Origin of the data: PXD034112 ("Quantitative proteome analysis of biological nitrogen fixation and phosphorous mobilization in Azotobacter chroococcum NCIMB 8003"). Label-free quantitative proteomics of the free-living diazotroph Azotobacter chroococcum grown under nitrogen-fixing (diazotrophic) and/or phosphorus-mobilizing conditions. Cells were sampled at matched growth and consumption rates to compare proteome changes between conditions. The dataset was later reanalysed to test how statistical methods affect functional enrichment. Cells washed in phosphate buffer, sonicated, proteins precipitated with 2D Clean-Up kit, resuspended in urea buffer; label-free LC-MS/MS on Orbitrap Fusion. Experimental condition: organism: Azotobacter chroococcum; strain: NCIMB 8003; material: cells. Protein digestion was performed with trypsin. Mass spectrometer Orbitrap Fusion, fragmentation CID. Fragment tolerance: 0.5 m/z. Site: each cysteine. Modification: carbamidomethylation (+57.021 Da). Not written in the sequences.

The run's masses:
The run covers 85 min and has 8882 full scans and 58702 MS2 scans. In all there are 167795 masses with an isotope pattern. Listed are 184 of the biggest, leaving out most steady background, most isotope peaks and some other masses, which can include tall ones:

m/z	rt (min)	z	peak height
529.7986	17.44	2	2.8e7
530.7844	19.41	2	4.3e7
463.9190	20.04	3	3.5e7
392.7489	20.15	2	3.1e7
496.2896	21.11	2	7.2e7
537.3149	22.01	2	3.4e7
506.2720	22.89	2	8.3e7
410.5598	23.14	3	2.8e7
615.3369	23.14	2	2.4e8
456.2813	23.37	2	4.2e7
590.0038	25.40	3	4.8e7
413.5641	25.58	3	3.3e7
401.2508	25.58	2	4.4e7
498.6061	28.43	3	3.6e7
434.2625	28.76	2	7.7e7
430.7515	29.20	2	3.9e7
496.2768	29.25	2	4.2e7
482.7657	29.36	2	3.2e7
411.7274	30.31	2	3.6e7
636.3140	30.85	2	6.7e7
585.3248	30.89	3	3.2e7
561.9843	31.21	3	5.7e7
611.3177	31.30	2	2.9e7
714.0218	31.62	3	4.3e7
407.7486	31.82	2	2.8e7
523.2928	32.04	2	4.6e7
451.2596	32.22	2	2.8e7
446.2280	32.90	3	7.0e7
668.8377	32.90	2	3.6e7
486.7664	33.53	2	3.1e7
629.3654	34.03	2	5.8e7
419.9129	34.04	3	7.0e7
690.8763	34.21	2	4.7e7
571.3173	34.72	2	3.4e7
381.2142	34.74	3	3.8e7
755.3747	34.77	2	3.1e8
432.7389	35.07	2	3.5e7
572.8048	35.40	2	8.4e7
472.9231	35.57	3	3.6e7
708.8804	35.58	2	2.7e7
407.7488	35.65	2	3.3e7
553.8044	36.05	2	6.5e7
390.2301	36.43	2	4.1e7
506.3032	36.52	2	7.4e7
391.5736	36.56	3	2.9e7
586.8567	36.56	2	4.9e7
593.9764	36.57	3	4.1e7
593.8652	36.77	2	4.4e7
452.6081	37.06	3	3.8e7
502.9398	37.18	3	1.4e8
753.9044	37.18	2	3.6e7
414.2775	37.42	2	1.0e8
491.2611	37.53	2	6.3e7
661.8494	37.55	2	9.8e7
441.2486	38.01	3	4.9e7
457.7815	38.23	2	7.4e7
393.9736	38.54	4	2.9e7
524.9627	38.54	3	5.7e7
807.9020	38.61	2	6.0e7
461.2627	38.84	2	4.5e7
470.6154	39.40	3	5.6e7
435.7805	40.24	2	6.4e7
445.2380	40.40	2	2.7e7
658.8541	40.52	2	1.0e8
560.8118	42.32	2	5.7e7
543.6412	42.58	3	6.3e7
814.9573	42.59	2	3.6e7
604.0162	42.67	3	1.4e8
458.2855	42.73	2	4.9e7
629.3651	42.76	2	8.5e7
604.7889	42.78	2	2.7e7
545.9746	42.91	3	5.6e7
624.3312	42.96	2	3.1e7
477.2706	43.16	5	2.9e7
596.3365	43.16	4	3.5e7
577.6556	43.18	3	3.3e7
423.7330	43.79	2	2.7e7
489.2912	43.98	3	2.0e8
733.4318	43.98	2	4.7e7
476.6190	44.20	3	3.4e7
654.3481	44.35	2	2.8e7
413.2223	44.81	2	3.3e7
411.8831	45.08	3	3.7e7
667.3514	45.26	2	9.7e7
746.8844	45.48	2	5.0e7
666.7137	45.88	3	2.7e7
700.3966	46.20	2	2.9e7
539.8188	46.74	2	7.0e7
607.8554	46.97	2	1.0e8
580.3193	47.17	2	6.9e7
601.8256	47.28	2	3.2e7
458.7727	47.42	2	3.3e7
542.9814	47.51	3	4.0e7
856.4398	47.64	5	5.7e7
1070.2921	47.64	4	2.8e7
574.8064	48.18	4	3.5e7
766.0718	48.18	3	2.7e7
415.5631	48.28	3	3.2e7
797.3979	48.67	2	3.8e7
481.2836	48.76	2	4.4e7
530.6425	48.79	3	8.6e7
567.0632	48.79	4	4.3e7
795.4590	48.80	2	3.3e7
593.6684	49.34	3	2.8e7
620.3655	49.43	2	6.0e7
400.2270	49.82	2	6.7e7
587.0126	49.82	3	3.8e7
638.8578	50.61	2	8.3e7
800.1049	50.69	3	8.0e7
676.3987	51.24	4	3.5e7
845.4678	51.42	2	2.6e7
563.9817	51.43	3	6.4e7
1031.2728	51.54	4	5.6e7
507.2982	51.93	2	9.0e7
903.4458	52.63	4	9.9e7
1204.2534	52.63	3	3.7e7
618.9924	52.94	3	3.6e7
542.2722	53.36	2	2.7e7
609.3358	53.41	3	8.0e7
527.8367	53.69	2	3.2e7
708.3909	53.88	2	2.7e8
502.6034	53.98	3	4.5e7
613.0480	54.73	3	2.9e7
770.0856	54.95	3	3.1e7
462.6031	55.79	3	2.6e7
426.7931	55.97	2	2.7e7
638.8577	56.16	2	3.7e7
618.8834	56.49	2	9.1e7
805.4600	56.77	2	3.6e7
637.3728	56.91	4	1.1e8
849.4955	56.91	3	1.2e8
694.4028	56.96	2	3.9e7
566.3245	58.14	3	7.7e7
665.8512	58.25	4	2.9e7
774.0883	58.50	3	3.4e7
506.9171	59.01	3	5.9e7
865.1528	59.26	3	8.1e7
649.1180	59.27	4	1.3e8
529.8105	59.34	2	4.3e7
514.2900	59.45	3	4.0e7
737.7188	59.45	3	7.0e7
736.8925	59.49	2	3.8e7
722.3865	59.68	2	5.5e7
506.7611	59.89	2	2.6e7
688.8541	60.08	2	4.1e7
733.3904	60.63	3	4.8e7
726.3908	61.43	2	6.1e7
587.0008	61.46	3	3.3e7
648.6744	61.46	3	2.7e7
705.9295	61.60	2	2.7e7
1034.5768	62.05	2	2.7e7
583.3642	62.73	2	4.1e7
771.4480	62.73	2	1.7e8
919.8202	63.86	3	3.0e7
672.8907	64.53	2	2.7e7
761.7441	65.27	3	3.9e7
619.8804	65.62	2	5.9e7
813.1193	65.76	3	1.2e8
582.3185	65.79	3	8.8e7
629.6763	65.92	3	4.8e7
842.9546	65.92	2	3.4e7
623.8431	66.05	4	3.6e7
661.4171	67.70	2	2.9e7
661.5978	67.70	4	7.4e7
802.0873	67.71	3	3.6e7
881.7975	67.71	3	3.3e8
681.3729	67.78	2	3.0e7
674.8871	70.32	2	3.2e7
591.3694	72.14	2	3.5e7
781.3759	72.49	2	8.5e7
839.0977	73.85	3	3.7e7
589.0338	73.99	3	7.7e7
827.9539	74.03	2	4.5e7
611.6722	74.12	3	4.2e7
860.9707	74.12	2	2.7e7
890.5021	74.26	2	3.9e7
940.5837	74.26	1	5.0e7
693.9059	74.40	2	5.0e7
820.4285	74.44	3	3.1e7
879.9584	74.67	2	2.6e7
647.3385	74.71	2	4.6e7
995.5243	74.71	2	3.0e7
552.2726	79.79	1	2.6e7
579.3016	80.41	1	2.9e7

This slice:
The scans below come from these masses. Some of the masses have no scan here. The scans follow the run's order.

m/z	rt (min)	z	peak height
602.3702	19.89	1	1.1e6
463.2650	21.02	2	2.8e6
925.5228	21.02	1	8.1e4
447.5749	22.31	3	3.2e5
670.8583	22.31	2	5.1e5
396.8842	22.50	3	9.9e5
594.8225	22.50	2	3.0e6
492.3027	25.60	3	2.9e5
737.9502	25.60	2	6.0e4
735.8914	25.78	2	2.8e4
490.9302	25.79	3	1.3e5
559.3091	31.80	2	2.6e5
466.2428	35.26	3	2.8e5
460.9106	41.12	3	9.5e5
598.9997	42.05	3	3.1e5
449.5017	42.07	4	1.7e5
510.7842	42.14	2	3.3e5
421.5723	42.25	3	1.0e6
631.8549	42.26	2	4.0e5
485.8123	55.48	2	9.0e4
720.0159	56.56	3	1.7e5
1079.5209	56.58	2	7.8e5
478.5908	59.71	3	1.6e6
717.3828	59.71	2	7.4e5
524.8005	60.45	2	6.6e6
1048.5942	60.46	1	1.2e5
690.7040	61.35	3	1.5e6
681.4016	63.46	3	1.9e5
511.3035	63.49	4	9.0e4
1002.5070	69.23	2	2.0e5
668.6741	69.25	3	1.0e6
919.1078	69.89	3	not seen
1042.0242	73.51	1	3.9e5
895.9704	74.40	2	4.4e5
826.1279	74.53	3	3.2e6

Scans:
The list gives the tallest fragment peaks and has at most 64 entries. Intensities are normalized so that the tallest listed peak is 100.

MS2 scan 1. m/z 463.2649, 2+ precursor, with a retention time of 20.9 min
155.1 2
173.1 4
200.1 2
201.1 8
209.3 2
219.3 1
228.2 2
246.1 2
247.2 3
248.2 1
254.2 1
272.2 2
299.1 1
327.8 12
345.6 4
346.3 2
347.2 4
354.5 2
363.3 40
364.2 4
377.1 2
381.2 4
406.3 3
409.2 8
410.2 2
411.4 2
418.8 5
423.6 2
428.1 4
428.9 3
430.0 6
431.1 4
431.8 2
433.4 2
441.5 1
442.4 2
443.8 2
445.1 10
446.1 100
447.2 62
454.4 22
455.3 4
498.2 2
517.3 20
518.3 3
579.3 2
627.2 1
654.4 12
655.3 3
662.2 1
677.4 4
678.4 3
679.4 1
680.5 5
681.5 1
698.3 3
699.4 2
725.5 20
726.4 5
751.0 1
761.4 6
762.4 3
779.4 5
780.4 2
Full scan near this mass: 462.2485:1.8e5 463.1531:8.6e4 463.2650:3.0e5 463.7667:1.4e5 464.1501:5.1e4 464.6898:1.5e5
Marked peaks: y3 347.2 | y5 517.3 | y6 654.4 | y6++ 327.8 | y7 725.5 | y7++ 363.3 | b2 201.1 | b3 272.2 | b4 409.2 | b6 579.3 | b7 680.5 | b8 779.4 | b8-H2O 761.4 | a2 173.1 | prec-H2O++ 454.4 | b4 M+1 410.2 | y5 M+1 518.3 | y6 M+1 655.3 | b7 M+1 681.5 | y7 M+1 726.4 | b8-H2O M+1 762.4 | b8 M+1 780.4
Leading candidate: AEAHGLTVK
Estimated probability: 0.99
Other candidates: none in contention

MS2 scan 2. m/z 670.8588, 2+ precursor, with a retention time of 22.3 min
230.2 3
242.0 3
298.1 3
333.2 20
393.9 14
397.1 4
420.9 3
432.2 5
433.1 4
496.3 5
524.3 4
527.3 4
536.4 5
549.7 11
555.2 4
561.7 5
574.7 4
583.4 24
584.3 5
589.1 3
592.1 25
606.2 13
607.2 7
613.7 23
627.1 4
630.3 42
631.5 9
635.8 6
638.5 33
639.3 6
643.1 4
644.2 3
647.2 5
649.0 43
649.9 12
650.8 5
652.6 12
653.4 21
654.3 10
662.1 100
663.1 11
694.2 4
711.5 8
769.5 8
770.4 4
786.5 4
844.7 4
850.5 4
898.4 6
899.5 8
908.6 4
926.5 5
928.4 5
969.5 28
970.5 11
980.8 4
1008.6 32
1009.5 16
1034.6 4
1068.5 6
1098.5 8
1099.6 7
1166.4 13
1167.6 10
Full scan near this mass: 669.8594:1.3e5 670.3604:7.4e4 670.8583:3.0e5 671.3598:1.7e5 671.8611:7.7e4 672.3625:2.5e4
Marked peaks: y3 333.2 | y6 630.3 | y7 786.5 | y7++ 393.9 | y11++ 592.1 | b6 555.2 | b7 711.5 | b10 1008.6 | y7-NH3 769.5 | y8-NH3 898.4 | y9-NH3 969.5 | y10-NH3 1068.5 | a6 527.3 | prec-H2O++ 662.1 | y7-NH3 M+1 770.4 | y9-NH3 M+1 970.5 | b10 M+1 1009.5
Leading candidate: GTPVAERPAESAR
Estimated probability: 0.90
Other candidates: none in contention

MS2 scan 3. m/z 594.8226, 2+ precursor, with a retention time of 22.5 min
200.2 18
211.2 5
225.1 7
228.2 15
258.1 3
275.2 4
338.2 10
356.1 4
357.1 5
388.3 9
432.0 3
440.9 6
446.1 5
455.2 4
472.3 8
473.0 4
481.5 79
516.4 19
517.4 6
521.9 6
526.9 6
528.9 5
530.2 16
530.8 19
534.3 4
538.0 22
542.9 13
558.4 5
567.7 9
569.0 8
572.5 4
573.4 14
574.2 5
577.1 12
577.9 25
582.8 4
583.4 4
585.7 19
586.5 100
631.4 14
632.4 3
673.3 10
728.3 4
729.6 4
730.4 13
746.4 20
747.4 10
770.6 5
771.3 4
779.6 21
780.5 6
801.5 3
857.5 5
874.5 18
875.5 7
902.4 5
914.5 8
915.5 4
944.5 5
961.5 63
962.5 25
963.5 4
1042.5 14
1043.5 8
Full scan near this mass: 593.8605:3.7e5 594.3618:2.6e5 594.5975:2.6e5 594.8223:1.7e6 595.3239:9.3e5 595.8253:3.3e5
Marked peaks: y2 275.2 | y3 388.3 | y4 516.4 | y5 631.4 | y6 746.4 | y7 874.5 | y8 961.5 | y8++ 481.5 | y9++ 538.0 | b2 228.2 | b5 558.4 | b6 673.3 | b7 801.5 | b8 914.5 | b9 1042.5 | y2-NH3 258.1 | y7-NH3 857.5 | y8-NH3 944.5 | b2-NH3 211.2 | a2 200.2 | prec-H2O++ 585.7 | y4 M+1 517.4 | y5 M+1 632.4 | y6 M+1 747.4 | y7 M+1 875.5 | b8 M+1 915.5 | y8 M+1 962.5 | b9 M+1 1043.5
Leading candidate: NLSQDDKLQK
Estimated probability: 0.99
Other candidates: none in contention

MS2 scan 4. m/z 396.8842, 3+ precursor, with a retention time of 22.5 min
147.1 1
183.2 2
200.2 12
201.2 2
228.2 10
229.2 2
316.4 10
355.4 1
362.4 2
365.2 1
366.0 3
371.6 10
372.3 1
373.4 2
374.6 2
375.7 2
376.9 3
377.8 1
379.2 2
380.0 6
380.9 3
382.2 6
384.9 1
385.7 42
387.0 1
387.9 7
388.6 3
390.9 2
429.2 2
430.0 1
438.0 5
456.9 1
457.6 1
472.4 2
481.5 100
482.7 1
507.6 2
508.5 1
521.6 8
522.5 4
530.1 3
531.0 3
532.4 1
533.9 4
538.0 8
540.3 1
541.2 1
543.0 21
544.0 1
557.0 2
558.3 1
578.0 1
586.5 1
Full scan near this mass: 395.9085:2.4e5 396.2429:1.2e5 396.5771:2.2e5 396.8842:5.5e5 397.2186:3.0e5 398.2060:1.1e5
The same neutral mass as scan 3, in a different charge state and at about the same time. Recurring here: scan 3's b2, y8++ and y9++.
Marked peaks: y5++ 316.4 | y7++ 438.0 | y8++ 481.5 | y9++ 538.0 | b2 228.2 | b9++ 521.6 | a2 200.2
Leading candidate: NLSQDDKLQK
Estimated probability: 0.99
Other candidates: none in contention

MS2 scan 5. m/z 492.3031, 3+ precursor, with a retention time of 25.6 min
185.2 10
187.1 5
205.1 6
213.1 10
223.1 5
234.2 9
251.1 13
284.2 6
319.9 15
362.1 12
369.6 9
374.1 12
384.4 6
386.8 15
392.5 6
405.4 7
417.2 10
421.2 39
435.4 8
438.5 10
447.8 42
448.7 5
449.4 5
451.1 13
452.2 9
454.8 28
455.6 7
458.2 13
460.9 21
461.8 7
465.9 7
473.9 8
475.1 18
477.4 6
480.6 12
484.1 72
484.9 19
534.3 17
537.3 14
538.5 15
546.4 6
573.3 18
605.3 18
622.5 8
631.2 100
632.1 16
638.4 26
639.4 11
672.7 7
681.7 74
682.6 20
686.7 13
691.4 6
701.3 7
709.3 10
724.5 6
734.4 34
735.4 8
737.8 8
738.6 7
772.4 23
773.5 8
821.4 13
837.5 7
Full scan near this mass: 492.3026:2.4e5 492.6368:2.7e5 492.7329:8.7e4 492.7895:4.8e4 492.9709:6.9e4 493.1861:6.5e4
Marked peaks: y3 374.1 | y4 537.3 | y5 638.4 | y5++ 319.9 | y9++ 538.5 | y11++ 631.2 | y11+++ 421.2 | y12++ 681.7 | y12+++ 454.8 | b8 837.5 | b9-H2O++ 460.9 | a2 187.1 | y6++ or b7++ 369.6 | y5 M+1 639.4
Leading candidate: ITGQKPIVTYARK
Estimated probability: 0.99
Other candidates: none in contention

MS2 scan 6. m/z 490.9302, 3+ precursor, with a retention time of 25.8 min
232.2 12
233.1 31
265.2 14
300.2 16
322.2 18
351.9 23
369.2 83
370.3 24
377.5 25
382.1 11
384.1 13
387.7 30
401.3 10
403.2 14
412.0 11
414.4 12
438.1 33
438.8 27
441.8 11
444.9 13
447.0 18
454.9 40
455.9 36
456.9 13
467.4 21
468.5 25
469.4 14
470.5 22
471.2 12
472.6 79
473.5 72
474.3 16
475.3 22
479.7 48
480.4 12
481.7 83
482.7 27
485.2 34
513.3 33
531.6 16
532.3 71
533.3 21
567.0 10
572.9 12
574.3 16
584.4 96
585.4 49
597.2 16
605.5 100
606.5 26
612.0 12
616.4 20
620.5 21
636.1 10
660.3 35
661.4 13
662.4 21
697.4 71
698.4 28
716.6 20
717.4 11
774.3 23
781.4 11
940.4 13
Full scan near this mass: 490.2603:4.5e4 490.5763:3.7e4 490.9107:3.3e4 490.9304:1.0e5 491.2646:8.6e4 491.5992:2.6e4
Marked peaks: y2 232.2 | y3 369.2 | y4 532.3 | y5 660.3 | y6 774.3 | y6++ 387.7 | y8++ 479.7 | b4 513.3 | b5 584.4 | b6 697.4 | b8++ 470.5 | b10++ 620.5 | prec-H2O+++ 485.2 | y3 M+1 370.3 | y4 M+1 533.3 | b5 M+1 585.4 | y5 M+1 661.4 | b6 M+1 698.4
Leading candidate: RLNEALNQYHGR
Estimated probability: 0.99
Other candidates: none in contention

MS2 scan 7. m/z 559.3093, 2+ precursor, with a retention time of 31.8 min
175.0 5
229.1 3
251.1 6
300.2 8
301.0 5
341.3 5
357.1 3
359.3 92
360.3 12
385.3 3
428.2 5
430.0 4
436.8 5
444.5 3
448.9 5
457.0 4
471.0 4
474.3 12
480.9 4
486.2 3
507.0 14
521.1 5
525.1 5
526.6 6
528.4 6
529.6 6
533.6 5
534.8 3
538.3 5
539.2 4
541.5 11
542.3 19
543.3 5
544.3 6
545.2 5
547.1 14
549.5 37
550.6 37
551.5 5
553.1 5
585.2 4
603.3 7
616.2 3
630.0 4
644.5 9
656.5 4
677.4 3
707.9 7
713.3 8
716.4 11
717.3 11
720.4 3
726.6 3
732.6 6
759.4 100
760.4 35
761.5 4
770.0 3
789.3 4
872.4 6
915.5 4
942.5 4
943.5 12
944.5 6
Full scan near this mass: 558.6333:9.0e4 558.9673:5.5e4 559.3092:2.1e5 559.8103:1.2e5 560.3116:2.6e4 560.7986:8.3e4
Marked peaks: y3 359.3 | y4 474.3 | y5 603.3 | y6 716.4 | b6 644.5 | b7 759.4 | b9 943.5 | y3-H2O 341.3 | y8-NH3 942.5 | y9-H2O++ 507.0 | a9 915.5 | prec-H2O++ 550.6 | y3 M+1 360.3 | b7 M+1 760.4 | b9 M+1 944.5
Leading candidate: SASRLEDLAR
Estimated probability: 0.99
Other candidates: none in contention

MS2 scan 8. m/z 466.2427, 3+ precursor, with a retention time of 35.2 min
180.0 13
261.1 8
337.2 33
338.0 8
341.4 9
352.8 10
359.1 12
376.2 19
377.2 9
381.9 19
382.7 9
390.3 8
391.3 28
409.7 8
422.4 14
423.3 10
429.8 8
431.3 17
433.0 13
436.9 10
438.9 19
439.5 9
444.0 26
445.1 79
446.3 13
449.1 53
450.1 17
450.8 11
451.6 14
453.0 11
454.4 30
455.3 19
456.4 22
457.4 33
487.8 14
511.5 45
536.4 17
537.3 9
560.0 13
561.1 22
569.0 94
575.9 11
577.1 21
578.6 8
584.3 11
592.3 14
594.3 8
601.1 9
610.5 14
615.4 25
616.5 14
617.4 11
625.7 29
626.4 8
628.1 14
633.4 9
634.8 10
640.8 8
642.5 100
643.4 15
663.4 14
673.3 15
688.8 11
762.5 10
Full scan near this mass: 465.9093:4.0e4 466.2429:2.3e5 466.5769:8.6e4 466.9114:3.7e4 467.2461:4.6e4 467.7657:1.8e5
Marked peaks: y4 536.4 | y5 673.3 | y5++ 337.2 | y7++ 429.8 | y8++ 511.5 | y9++ 569.0 | y10++ 642.5 | b2 261.1 | b3 376.2 | b7++ 431.3 | b8++ 487.8
Leading candidate: IM[+15.9949]DYGKHLFEK
Estimated probability: 0.99
Other candidates: none in contention

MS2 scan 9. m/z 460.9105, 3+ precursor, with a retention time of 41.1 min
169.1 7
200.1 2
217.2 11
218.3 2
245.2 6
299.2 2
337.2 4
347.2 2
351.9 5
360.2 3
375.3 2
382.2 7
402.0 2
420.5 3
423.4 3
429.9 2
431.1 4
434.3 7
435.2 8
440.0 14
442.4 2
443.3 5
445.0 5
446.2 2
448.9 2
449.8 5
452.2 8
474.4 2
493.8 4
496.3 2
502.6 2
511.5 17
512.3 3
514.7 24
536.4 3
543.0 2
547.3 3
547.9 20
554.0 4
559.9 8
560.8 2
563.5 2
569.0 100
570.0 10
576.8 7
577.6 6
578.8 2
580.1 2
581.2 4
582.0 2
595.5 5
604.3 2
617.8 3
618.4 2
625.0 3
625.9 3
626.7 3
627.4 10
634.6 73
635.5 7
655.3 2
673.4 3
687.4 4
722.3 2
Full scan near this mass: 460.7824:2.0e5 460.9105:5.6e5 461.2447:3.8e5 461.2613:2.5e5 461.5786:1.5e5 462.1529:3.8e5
Relative to scan 8, the neutral mass is about 16.00 Da lighter. Recurring here: that scan's y4, y5, y5++, y7++, y8++ and y9++. Shifted by that mass, divided by the ion's charge: that scan's b2 to 245.2, b3 to 360.2, y10++ to 634.6.
Marked peaks: y4 536.4 | y5 673.4 | y5++ 337.2 | y7++ 429.9 | y8++ 511.5 | y9++ 569.0 | y10++ 634.6 | b2 245.2 | b3 360.2 | a2 217.2
Leading candidate: IMDYGKHLFEK
Estimated probability: 0.99
Other candidates: none in contention

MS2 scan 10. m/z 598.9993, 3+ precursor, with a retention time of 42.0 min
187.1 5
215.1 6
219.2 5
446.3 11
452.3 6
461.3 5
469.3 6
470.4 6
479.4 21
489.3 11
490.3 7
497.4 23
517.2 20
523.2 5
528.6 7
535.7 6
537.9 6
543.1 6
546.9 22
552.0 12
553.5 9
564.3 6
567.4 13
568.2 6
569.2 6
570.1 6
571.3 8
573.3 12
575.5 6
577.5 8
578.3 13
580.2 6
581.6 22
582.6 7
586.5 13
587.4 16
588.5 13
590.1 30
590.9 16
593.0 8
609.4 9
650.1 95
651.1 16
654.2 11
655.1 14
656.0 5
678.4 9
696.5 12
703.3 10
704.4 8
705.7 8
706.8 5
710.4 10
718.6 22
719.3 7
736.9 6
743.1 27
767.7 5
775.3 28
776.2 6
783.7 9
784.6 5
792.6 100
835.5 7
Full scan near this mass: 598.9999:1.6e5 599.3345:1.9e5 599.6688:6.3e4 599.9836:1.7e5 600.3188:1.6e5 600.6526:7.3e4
Marked peaks: y4 489.3 | y6 703.3 | y12++ 650.1 | y13++ 718.6 | y14++ 775.3 | y14+++ 517.2 | b10++ 546.9 | b12++ 654.2 | a2 219.2 | b4-H2O or y13+++ 479.4 | b9++ or b4 497.4 | b11-H2O++ or y5-NH3 587.4
Leading candidate: FVLHPGRDAVVDVQSR
Estimated probability: 0.99
Other candidates: none in contention

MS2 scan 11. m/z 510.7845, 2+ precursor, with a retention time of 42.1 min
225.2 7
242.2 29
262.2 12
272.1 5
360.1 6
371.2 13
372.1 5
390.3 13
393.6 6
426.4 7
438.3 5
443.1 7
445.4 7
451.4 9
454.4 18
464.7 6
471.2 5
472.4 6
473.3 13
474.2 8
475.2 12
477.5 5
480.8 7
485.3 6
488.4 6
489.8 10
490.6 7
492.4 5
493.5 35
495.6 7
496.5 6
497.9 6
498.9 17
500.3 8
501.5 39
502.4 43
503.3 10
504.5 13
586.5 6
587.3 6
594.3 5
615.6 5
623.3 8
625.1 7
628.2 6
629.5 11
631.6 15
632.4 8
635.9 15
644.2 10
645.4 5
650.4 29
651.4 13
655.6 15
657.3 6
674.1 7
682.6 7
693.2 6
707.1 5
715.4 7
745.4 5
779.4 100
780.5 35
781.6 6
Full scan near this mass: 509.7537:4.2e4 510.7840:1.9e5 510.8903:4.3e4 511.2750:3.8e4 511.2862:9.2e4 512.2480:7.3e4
Marked peaks: y2 262.2 | y3 390.3 | y4 503.3 | y5 650.4 | y6 779.4 | y7++ 454.4 | b2 242.2 | b3 371.2 | y4-H2O 485.3 | b2-NH3 225.2 | b4-H2O 500.3 | prec-H2O++ 501.5 | y5 M+1 651.4 | y6 M+1 780.5
Leading candidate: LQEFLQSR
Estimated probability: 0.99
Other candidates: none in contention

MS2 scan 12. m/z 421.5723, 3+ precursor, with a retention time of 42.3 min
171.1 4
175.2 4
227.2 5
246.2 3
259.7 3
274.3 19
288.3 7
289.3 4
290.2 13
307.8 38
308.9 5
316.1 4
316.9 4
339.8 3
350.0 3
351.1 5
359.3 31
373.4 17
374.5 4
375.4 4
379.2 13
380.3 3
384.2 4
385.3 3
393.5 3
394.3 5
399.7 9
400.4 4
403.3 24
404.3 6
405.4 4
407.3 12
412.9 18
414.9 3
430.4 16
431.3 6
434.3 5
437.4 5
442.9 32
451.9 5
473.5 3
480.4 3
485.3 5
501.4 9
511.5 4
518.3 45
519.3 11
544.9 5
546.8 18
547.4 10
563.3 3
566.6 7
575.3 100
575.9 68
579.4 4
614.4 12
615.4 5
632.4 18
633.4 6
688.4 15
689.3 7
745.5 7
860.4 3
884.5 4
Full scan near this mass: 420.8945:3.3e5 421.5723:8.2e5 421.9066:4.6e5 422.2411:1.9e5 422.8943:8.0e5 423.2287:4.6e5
Marked peaks: y1 175.2 | y2 290.2 | y3 403.3 | y4 518.3 | y6 688.4 | y7++ 394.3 | y8 884.5 | y8++ 442.9 | y9++ 511.5 | y10++ 546.8 | b2 171.1 | b4 379.2 | b6++ 288.3 | b7 632.4 | b8 745.5 | b8++ 373.4 | b9 860.4 | b11++ 544.9 | y4-NH3 501.4 | b7-H2O++ 307.8 | b6 or y11++ 575.3 | b7-H2O or y5-NH3 614.4 | b4 M+1 380.3 | y3 M+1 404.3 | y4 M+1 519.3 | b7 M+1 633.4 | y6 M+1 689.3
Leading candidate: LGAHPVGLDLDR
Estimated probability: 0.75
Other candidates: LGAHPVGLDIDR, probability 0.25
The I/L forms fit the peaks equally well.

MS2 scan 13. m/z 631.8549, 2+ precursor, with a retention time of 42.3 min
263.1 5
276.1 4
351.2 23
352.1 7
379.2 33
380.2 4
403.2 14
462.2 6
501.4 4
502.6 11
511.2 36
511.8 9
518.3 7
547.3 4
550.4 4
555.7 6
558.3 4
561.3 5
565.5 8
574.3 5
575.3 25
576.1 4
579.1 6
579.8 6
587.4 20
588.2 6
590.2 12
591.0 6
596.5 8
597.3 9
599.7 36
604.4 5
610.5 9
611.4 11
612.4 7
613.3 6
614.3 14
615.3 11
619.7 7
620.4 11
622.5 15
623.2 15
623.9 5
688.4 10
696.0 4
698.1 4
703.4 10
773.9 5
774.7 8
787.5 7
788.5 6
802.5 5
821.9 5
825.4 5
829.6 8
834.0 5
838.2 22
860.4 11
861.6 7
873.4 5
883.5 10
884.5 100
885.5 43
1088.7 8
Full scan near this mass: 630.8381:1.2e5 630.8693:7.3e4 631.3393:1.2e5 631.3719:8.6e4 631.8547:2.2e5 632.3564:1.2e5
Marked peaks: y3 403.2 | y4 518.3 | y6 688.4 | y7 787.5 | y8 884.5 | y9++ 511.2 | b4 379.2 | b6 575.3 | b9 860.4 | b11 1088.7 | a4 351.2 | y5-NH3 or b7-H2O 614.3 | b4 M+1 380.2 | b9 M+1 861.6 | y8 M+1 885.5
Leading candidate: LGAHPVGLDLDR
Estimated probability: 0.75
Other candidates: LGAHPVGLDIDR, probability 0.25
The I/L forms fit the peaks equally well.

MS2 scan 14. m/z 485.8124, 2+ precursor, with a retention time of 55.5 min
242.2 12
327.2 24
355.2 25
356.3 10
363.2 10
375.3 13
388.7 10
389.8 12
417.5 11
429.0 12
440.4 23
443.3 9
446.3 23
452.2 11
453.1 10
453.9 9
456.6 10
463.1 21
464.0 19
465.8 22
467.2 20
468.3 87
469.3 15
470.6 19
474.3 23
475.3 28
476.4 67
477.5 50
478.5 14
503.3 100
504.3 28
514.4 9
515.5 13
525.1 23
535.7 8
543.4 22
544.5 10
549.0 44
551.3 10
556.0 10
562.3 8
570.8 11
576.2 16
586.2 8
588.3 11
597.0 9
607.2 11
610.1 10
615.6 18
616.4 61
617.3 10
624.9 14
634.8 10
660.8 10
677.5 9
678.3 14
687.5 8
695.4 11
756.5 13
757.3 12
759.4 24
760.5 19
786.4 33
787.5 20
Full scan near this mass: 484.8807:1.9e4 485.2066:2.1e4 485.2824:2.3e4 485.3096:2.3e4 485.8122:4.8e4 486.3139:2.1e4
Marked peaks: y3 375.3 | y4 446.3 | y5 503.3 | y6 616.4 | y8 786.4 | b3 242.2 | b4 355.2 | b5 468.3 | b8 695.4 | a4 327.2 | prec-H2O++ 476.4 | b5 M+1 469.3 | y5 M+1 504.3 | y6 M+1 617.3 | y8 M+1 787.5
Leading candidate: LAGLLGAVTR
Estimated probability: 0.99
Other candidates: none in contention

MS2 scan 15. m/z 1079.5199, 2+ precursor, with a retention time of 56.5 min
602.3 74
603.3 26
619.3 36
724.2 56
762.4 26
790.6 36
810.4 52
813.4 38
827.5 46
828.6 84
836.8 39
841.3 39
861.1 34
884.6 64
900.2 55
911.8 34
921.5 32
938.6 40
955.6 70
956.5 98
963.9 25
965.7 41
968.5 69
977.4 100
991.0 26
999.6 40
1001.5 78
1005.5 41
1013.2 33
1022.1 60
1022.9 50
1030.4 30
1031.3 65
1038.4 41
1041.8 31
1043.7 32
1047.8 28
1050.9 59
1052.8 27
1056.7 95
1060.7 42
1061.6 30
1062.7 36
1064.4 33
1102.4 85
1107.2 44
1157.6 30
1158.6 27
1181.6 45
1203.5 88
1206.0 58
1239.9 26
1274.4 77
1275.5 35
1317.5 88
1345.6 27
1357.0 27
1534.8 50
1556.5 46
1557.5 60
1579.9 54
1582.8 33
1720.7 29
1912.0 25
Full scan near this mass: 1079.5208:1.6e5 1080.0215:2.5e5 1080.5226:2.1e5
Marked peaks: y8 841.3 | y9 1001.5 | y10 1102.4 | y11 1203.5 | y12 1274.4 | y13 1345.6 | y15 1556.5 | y17++ 900.2 | y18 1912.0 | y18++ 956.5 | b5 602.3 | b7 813.4 | b8 884.6 | b9 955.6 | b10 1056.7 | b11 1157.6 | b14 1534.8 | b9-NH3 938.6 | b13-H2O 1357.0 | b5 M+1 603.3 | b11 M+1 1158.6 | y12 M+1 1275.5
Leading candidate: FVIKNPNAATTCGCGQSFSV
Estimated probability: 0.99
Other candidates: none in contention

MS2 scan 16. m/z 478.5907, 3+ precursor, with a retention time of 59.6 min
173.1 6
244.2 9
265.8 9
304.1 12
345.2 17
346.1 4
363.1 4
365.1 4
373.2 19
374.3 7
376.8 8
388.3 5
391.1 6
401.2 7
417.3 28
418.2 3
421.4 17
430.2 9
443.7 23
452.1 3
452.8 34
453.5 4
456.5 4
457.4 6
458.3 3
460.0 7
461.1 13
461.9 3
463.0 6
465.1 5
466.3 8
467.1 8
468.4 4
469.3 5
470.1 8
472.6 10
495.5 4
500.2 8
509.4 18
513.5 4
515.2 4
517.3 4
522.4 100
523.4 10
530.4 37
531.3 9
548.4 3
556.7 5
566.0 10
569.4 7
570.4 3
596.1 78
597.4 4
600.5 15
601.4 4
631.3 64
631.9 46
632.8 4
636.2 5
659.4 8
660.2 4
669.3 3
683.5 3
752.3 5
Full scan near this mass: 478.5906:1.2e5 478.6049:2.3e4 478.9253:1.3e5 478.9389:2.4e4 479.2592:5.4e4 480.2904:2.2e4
Marked peaks: y2 304.1 | y3 417.3 | y4 530.4 | y4++ 265.8 | y5 659.4 | y8++ 522.4 | y9++ 596.1 | y10++ 631.3 | y10+++ 421.4 | b2 173.1 | b3 244.2 | b4 391.1 | b7++ 388.3 | b8++ 452.8 | b9++ 509.4 | b10++ 566.0 | b4-H2O 373.2 | b8-H2O++ 443.7 | prec-H2O+++ 472.6 | b4-H2O M+1 374.3 | y3 M+1 418.2 | y4 M+1 531.3 | y5 M+1 660.2
Leading candidate: GDAFDRLELLER
Estimated probability: 0.95
Other candidates: none in contention

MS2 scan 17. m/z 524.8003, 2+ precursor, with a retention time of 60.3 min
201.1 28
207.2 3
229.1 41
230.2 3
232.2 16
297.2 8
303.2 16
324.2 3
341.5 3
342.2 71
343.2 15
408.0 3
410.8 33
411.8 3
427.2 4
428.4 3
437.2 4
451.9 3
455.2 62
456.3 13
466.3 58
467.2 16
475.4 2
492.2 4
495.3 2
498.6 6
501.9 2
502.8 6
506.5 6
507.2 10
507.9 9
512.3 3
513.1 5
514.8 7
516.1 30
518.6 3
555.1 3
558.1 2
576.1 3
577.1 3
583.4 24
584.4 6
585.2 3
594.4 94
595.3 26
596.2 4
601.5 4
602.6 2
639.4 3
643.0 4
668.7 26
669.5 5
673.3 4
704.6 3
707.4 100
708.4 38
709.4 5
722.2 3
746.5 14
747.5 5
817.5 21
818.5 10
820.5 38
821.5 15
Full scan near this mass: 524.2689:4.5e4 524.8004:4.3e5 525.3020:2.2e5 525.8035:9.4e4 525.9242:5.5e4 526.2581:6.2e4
Marked peaks: y2 232.2 | y3 303.2 | y4 466.3 | y5 594.4 | y6 707.4 | y7 820.5 | y7++ 410.8 | b2 229.1 | b3 342.2 | b4 455.2 | b5 583.4 | b6 746.5 | b7 817.5 | b3-H2O 324.2 | a2 201.1 | prec-H2O++ 516.1 | b4 M+1 456.3 | y4 M+1 467.2 | b5 M+1 584.4 | y5 M+1 595.3 | y6 M+1 708.4 | b6 M+1 747.5 | b7 M+1 818.5 | y7 M+1 821.5
Leading candidate: DLLLQYAGR
Estimated probability: 0.99
Other candidates: none in contention

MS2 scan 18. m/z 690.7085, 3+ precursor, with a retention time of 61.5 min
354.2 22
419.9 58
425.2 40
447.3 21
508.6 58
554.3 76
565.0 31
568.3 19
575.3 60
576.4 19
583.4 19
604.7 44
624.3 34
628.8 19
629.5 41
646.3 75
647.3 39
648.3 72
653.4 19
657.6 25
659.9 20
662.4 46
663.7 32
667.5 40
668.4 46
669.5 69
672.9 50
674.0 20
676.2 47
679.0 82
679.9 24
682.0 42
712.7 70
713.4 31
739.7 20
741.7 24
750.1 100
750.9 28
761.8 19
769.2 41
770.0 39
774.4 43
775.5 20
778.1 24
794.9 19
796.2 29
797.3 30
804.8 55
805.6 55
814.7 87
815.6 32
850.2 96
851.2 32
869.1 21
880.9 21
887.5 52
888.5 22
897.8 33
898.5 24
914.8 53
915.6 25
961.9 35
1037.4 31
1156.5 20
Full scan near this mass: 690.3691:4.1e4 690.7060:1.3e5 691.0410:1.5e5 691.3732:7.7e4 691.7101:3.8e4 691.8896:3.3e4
Marked peaks: y4 447.3 | y5 575.3 | y6 646.3 | y7 774.4 | y8 887.5 | y9++ 508.6 | y10++ 565.0 | y11++ 628.8 | y11+++ 419.9 | y13++ 750.1 | y14++ 814.7 | y15++ 850.2 | y16++ 914.8 | b3-H2O 354.2 | b4-H2O 425.2 | b5-H2O 554.3 | b10-H2O++ 583.4 | y5 M+1 576.4 | y6 M+1 647.3 | y7 M+1 775.5 | y8 M+1 888.5
Leading candidate: ELEAEIEQLKLQAQNASR
Estimated probability: 0.99
Other candidates: none in contention

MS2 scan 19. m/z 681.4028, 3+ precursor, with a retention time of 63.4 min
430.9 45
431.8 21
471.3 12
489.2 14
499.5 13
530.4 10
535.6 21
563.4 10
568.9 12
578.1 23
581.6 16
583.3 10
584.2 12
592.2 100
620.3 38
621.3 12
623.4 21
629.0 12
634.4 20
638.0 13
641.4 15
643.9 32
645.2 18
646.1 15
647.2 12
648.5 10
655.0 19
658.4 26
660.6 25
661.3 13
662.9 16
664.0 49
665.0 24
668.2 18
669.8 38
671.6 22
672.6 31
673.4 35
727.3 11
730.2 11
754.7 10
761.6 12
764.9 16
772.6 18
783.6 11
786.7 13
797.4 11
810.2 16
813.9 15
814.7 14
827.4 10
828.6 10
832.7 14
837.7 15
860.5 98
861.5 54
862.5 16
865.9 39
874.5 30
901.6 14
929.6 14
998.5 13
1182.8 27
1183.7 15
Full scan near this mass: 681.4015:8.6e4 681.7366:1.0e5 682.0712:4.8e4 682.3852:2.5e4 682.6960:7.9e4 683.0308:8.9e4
Marked peaks: y5 563.4 | y6 634.4 | y8 860.5 | y8++ 430.9 | y14++ 772.6 | y16++ 865.9 | y17++ 929.6 | y17+++ 620.3 | y18+++ 643.9 | b5 499.5 | b11 1182.8 | b11++ 592.2 | y8 M+1 861.5 | b11 M+1 1183.7
Leading candidate: LAKGETLDKLLPEAFAVAR
Estimated probability: 0.50
Other candidates: IAKGETLDKLLPEAFAVAR, probability 0.50
The I/L forms fit the peaks equally well.

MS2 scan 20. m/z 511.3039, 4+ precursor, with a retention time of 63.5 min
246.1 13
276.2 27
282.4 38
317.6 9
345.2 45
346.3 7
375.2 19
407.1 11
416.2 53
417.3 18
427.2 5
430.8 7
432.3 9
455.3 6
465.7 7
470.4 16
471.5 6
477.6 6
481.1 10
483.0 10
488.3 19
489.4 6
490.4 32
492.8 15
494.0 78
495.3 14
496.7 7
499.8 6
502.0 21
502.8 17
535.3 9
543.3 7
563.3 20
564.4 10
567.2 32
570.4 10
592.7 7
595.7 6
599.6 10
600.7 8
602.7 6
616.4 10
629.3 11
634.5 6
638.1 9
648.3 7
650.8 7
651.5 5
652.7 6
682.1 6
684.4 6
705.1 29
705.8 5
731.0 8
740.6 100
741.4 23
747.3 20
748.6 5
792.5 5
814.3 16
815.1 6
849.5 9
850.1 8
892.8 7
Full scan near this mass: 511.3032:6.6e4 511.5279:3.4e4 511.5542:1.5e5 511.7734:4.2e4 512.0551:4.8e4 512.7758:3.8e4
Marked peaks: y2 246.1 | y3 345.2 | y4 416.2 | y5 563.3 | y5++ 282.4 | y6 634.5 | b13++ 705.1 | b14++ 740.6 | b14+++ 494.0 | b15++ 814.3 | b16++ 849.5 | y6-H2O 616.4 | y4 M+1 417.3
Leading candidate: LAKGETLDKLLPEAFAVAR
Estimated probability: 0.50
Other candidates: IAKGETLDKLLPEAFAVAR, probability 0.50
The I/L forms fit the peaks equally well.

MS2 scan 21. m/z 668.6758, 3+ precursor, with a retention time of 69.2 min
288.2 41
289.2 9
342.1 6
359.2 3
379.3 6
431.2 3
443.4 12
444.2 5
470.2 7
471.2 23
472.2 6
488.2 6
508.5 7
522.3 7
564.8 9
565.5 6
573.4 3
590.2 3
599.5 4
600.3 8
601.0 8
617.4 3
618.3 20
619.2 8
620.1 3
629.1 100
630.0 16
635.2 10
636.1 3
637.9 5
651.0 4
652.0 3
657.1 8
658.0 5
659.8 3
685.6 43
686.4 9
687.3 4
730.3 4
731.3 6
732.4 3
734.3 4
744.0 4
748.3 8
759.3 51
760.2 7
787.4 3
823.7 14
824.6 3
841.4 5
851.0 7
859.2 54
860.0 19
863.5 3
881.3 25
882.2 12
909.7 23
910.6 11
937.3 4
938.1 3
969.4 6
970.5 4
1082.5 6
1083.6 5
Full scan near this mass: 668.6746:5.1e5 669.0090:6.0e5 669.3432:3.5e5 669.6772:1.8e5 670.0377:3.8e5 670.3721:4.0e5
Marked peaks: y2 288.2 | y9++ 564.8 | y10++ 600.3 | y11++ 629.1 | y12++ 685.6 | y13++ 759.3 | y14++ 823.7 | y15++ 881.3 | y16++ 909.7 | b3 359.2 | b4 488.2 | b5 635.2 | b6 748.3 | b15++ 859.2 | b4-H2O 470.2 | b6-H2O 730.3 | b7-H2O 787.4 | b5 M+1 636.1
Leading candidate: WGDEFLGALEEPRTDIR
Estimated probability: 0.99
Other candidates: none in contention

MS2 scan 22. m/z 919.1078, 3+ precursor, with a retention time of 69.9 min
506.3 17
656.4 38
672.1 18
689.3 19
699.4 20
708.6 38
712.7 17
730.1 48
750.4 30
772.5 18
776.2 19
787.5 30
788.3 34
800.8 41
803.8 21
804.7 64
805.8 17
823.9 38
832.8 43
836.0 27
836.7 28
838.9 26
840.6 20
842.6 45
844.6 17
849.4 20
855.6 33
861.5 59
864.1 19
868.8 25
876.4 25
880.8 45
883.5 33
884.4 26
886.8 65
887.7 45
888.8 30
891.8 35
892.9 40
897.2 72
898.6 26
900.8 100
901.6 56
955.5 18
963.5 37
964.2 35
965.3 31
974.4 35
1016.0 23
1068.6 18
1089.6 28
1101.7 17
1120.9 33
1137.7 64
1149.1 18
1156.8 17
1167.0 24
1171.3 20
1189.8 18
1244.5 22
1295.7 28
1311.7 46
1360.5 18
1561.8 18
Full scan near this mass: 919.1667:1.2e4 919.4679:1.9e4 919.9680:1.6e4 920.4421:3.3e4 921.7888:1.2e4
Marked peaks: no ion series assigned
Leading candidate: no reliable match

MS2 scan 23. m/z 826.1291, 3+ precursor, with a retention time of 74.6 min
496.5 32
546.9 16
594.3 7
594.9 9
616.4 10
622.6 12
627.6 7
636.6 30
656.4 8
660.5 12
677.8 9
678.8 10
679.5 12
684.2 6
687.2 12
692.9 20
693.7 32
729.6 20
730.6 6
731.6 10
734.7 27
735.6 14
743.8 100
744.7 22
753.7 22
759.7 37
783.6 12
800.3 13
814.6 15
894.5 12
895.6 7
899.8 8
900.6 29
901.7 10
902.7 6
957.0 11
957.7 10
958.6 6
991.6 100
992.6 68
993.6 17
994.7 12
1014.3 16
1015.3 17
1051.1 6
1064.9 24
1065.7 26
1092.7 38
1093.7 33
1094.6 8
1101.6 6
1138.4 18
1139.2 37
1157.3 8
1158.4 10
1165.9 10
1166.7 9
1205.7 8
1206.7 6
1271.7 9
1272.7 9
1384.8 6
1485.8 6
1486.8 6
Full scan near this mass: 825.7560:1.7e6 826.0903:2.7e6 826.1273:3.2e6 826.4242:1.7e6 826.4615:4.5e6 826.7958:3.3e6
Marked peaks: y6 660.5 | y7 731.6 | y8 894.5 | y9 991.6 | y9++ 496.5 | y10 1092.7 | y10++ 546.9 | y11 1205.7 | b7 656.4 | b11 1101.6 | b12 1158.4 | b13 1271.7 | b13++ 636.6 | b14 1384.8 | b14++ 692.9 | b15 1485.8 | b15++ 743.8 | b23++ 1165.9 | y13-H2O++ 679.5 | y8 M+1 895.6 | y9 M+1 992.6 | y10 M+1 1093.7 | y11 M+1 1206.7 | b13 M+1 1272.7 | b15 M+1 1486.8
Leading candidate: GVDSLAIKDMAGLLTPYATAELVK
Estimated probability: 0.99
Other candidates: none in contention

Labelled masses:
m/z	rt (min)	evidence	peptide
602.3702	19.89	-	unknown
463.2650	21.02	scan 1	AEAHGLTVK
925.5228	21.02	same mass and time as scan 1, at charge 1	AEAHGLTVK
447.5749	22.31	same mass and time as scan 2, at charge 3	GTPVAERPAESAR
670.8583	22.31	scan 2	GTPVAERPAESAR
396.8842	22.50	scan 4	NLSQDDKLQK
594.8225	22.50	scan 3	NLSQDDKLQK
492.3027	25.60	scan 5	ITGQKPIVTYARK
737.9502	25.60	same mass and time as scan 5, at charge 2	ITGQKPIVTYARK
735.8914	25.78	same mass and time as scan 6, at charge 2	RLNEALNQYHGR
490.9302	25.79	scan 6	RLNEALNQYHGR
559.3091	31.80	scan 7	SASRLEDLAR
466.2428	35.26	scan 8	IM[+15.9949]DYGKHLFEK
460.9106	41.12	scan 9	IMDYGKHLFEK
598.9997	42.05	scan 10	FVLHPGRDAVVDVQSR
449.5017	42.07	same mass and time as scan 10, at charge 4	FVLHPGRDAVVDVQSR
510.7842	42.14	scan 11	LQEFLQSR
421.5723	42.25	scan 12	LGAHPVGLDLDR (I or L uncertain)
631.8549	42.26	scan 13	LGAHPVGLDLDR (I or L uncertain)
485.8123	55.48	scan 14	LAGLLGAVTR
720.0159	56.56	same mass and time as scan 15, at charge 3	FVIKNPNAATTCGCGQSFSV
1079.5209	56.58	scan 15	FVIKNPNAATTCGCGQSFSV
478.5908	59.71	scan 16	GDAFDRLELLER
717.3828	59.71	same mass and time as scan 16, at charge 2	GDAFDRLELLER
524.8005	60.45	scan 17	DLLLQYAGR
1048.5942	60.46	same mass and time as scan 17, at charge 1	DLLLQYAGR
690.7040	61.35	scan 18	ELEAEIEQLKLQAQNASR
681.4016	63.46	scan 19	LAKGETLDKLLPEAFAVAR (I or L uncertain)
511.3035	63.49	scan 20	LAKGETLDKLLPEAFAVAR (I or L uncertain)
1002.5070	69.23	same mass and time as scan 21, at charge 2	WGDEFLGALEEPRTDIR
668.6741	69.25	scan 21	WGDEFLGALEEPRTDIR
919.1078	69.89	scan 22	unknown
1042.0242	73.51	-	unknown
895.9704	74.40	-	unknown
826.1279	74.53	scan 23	GVDSLAIKDMAGLLTPYATAELVK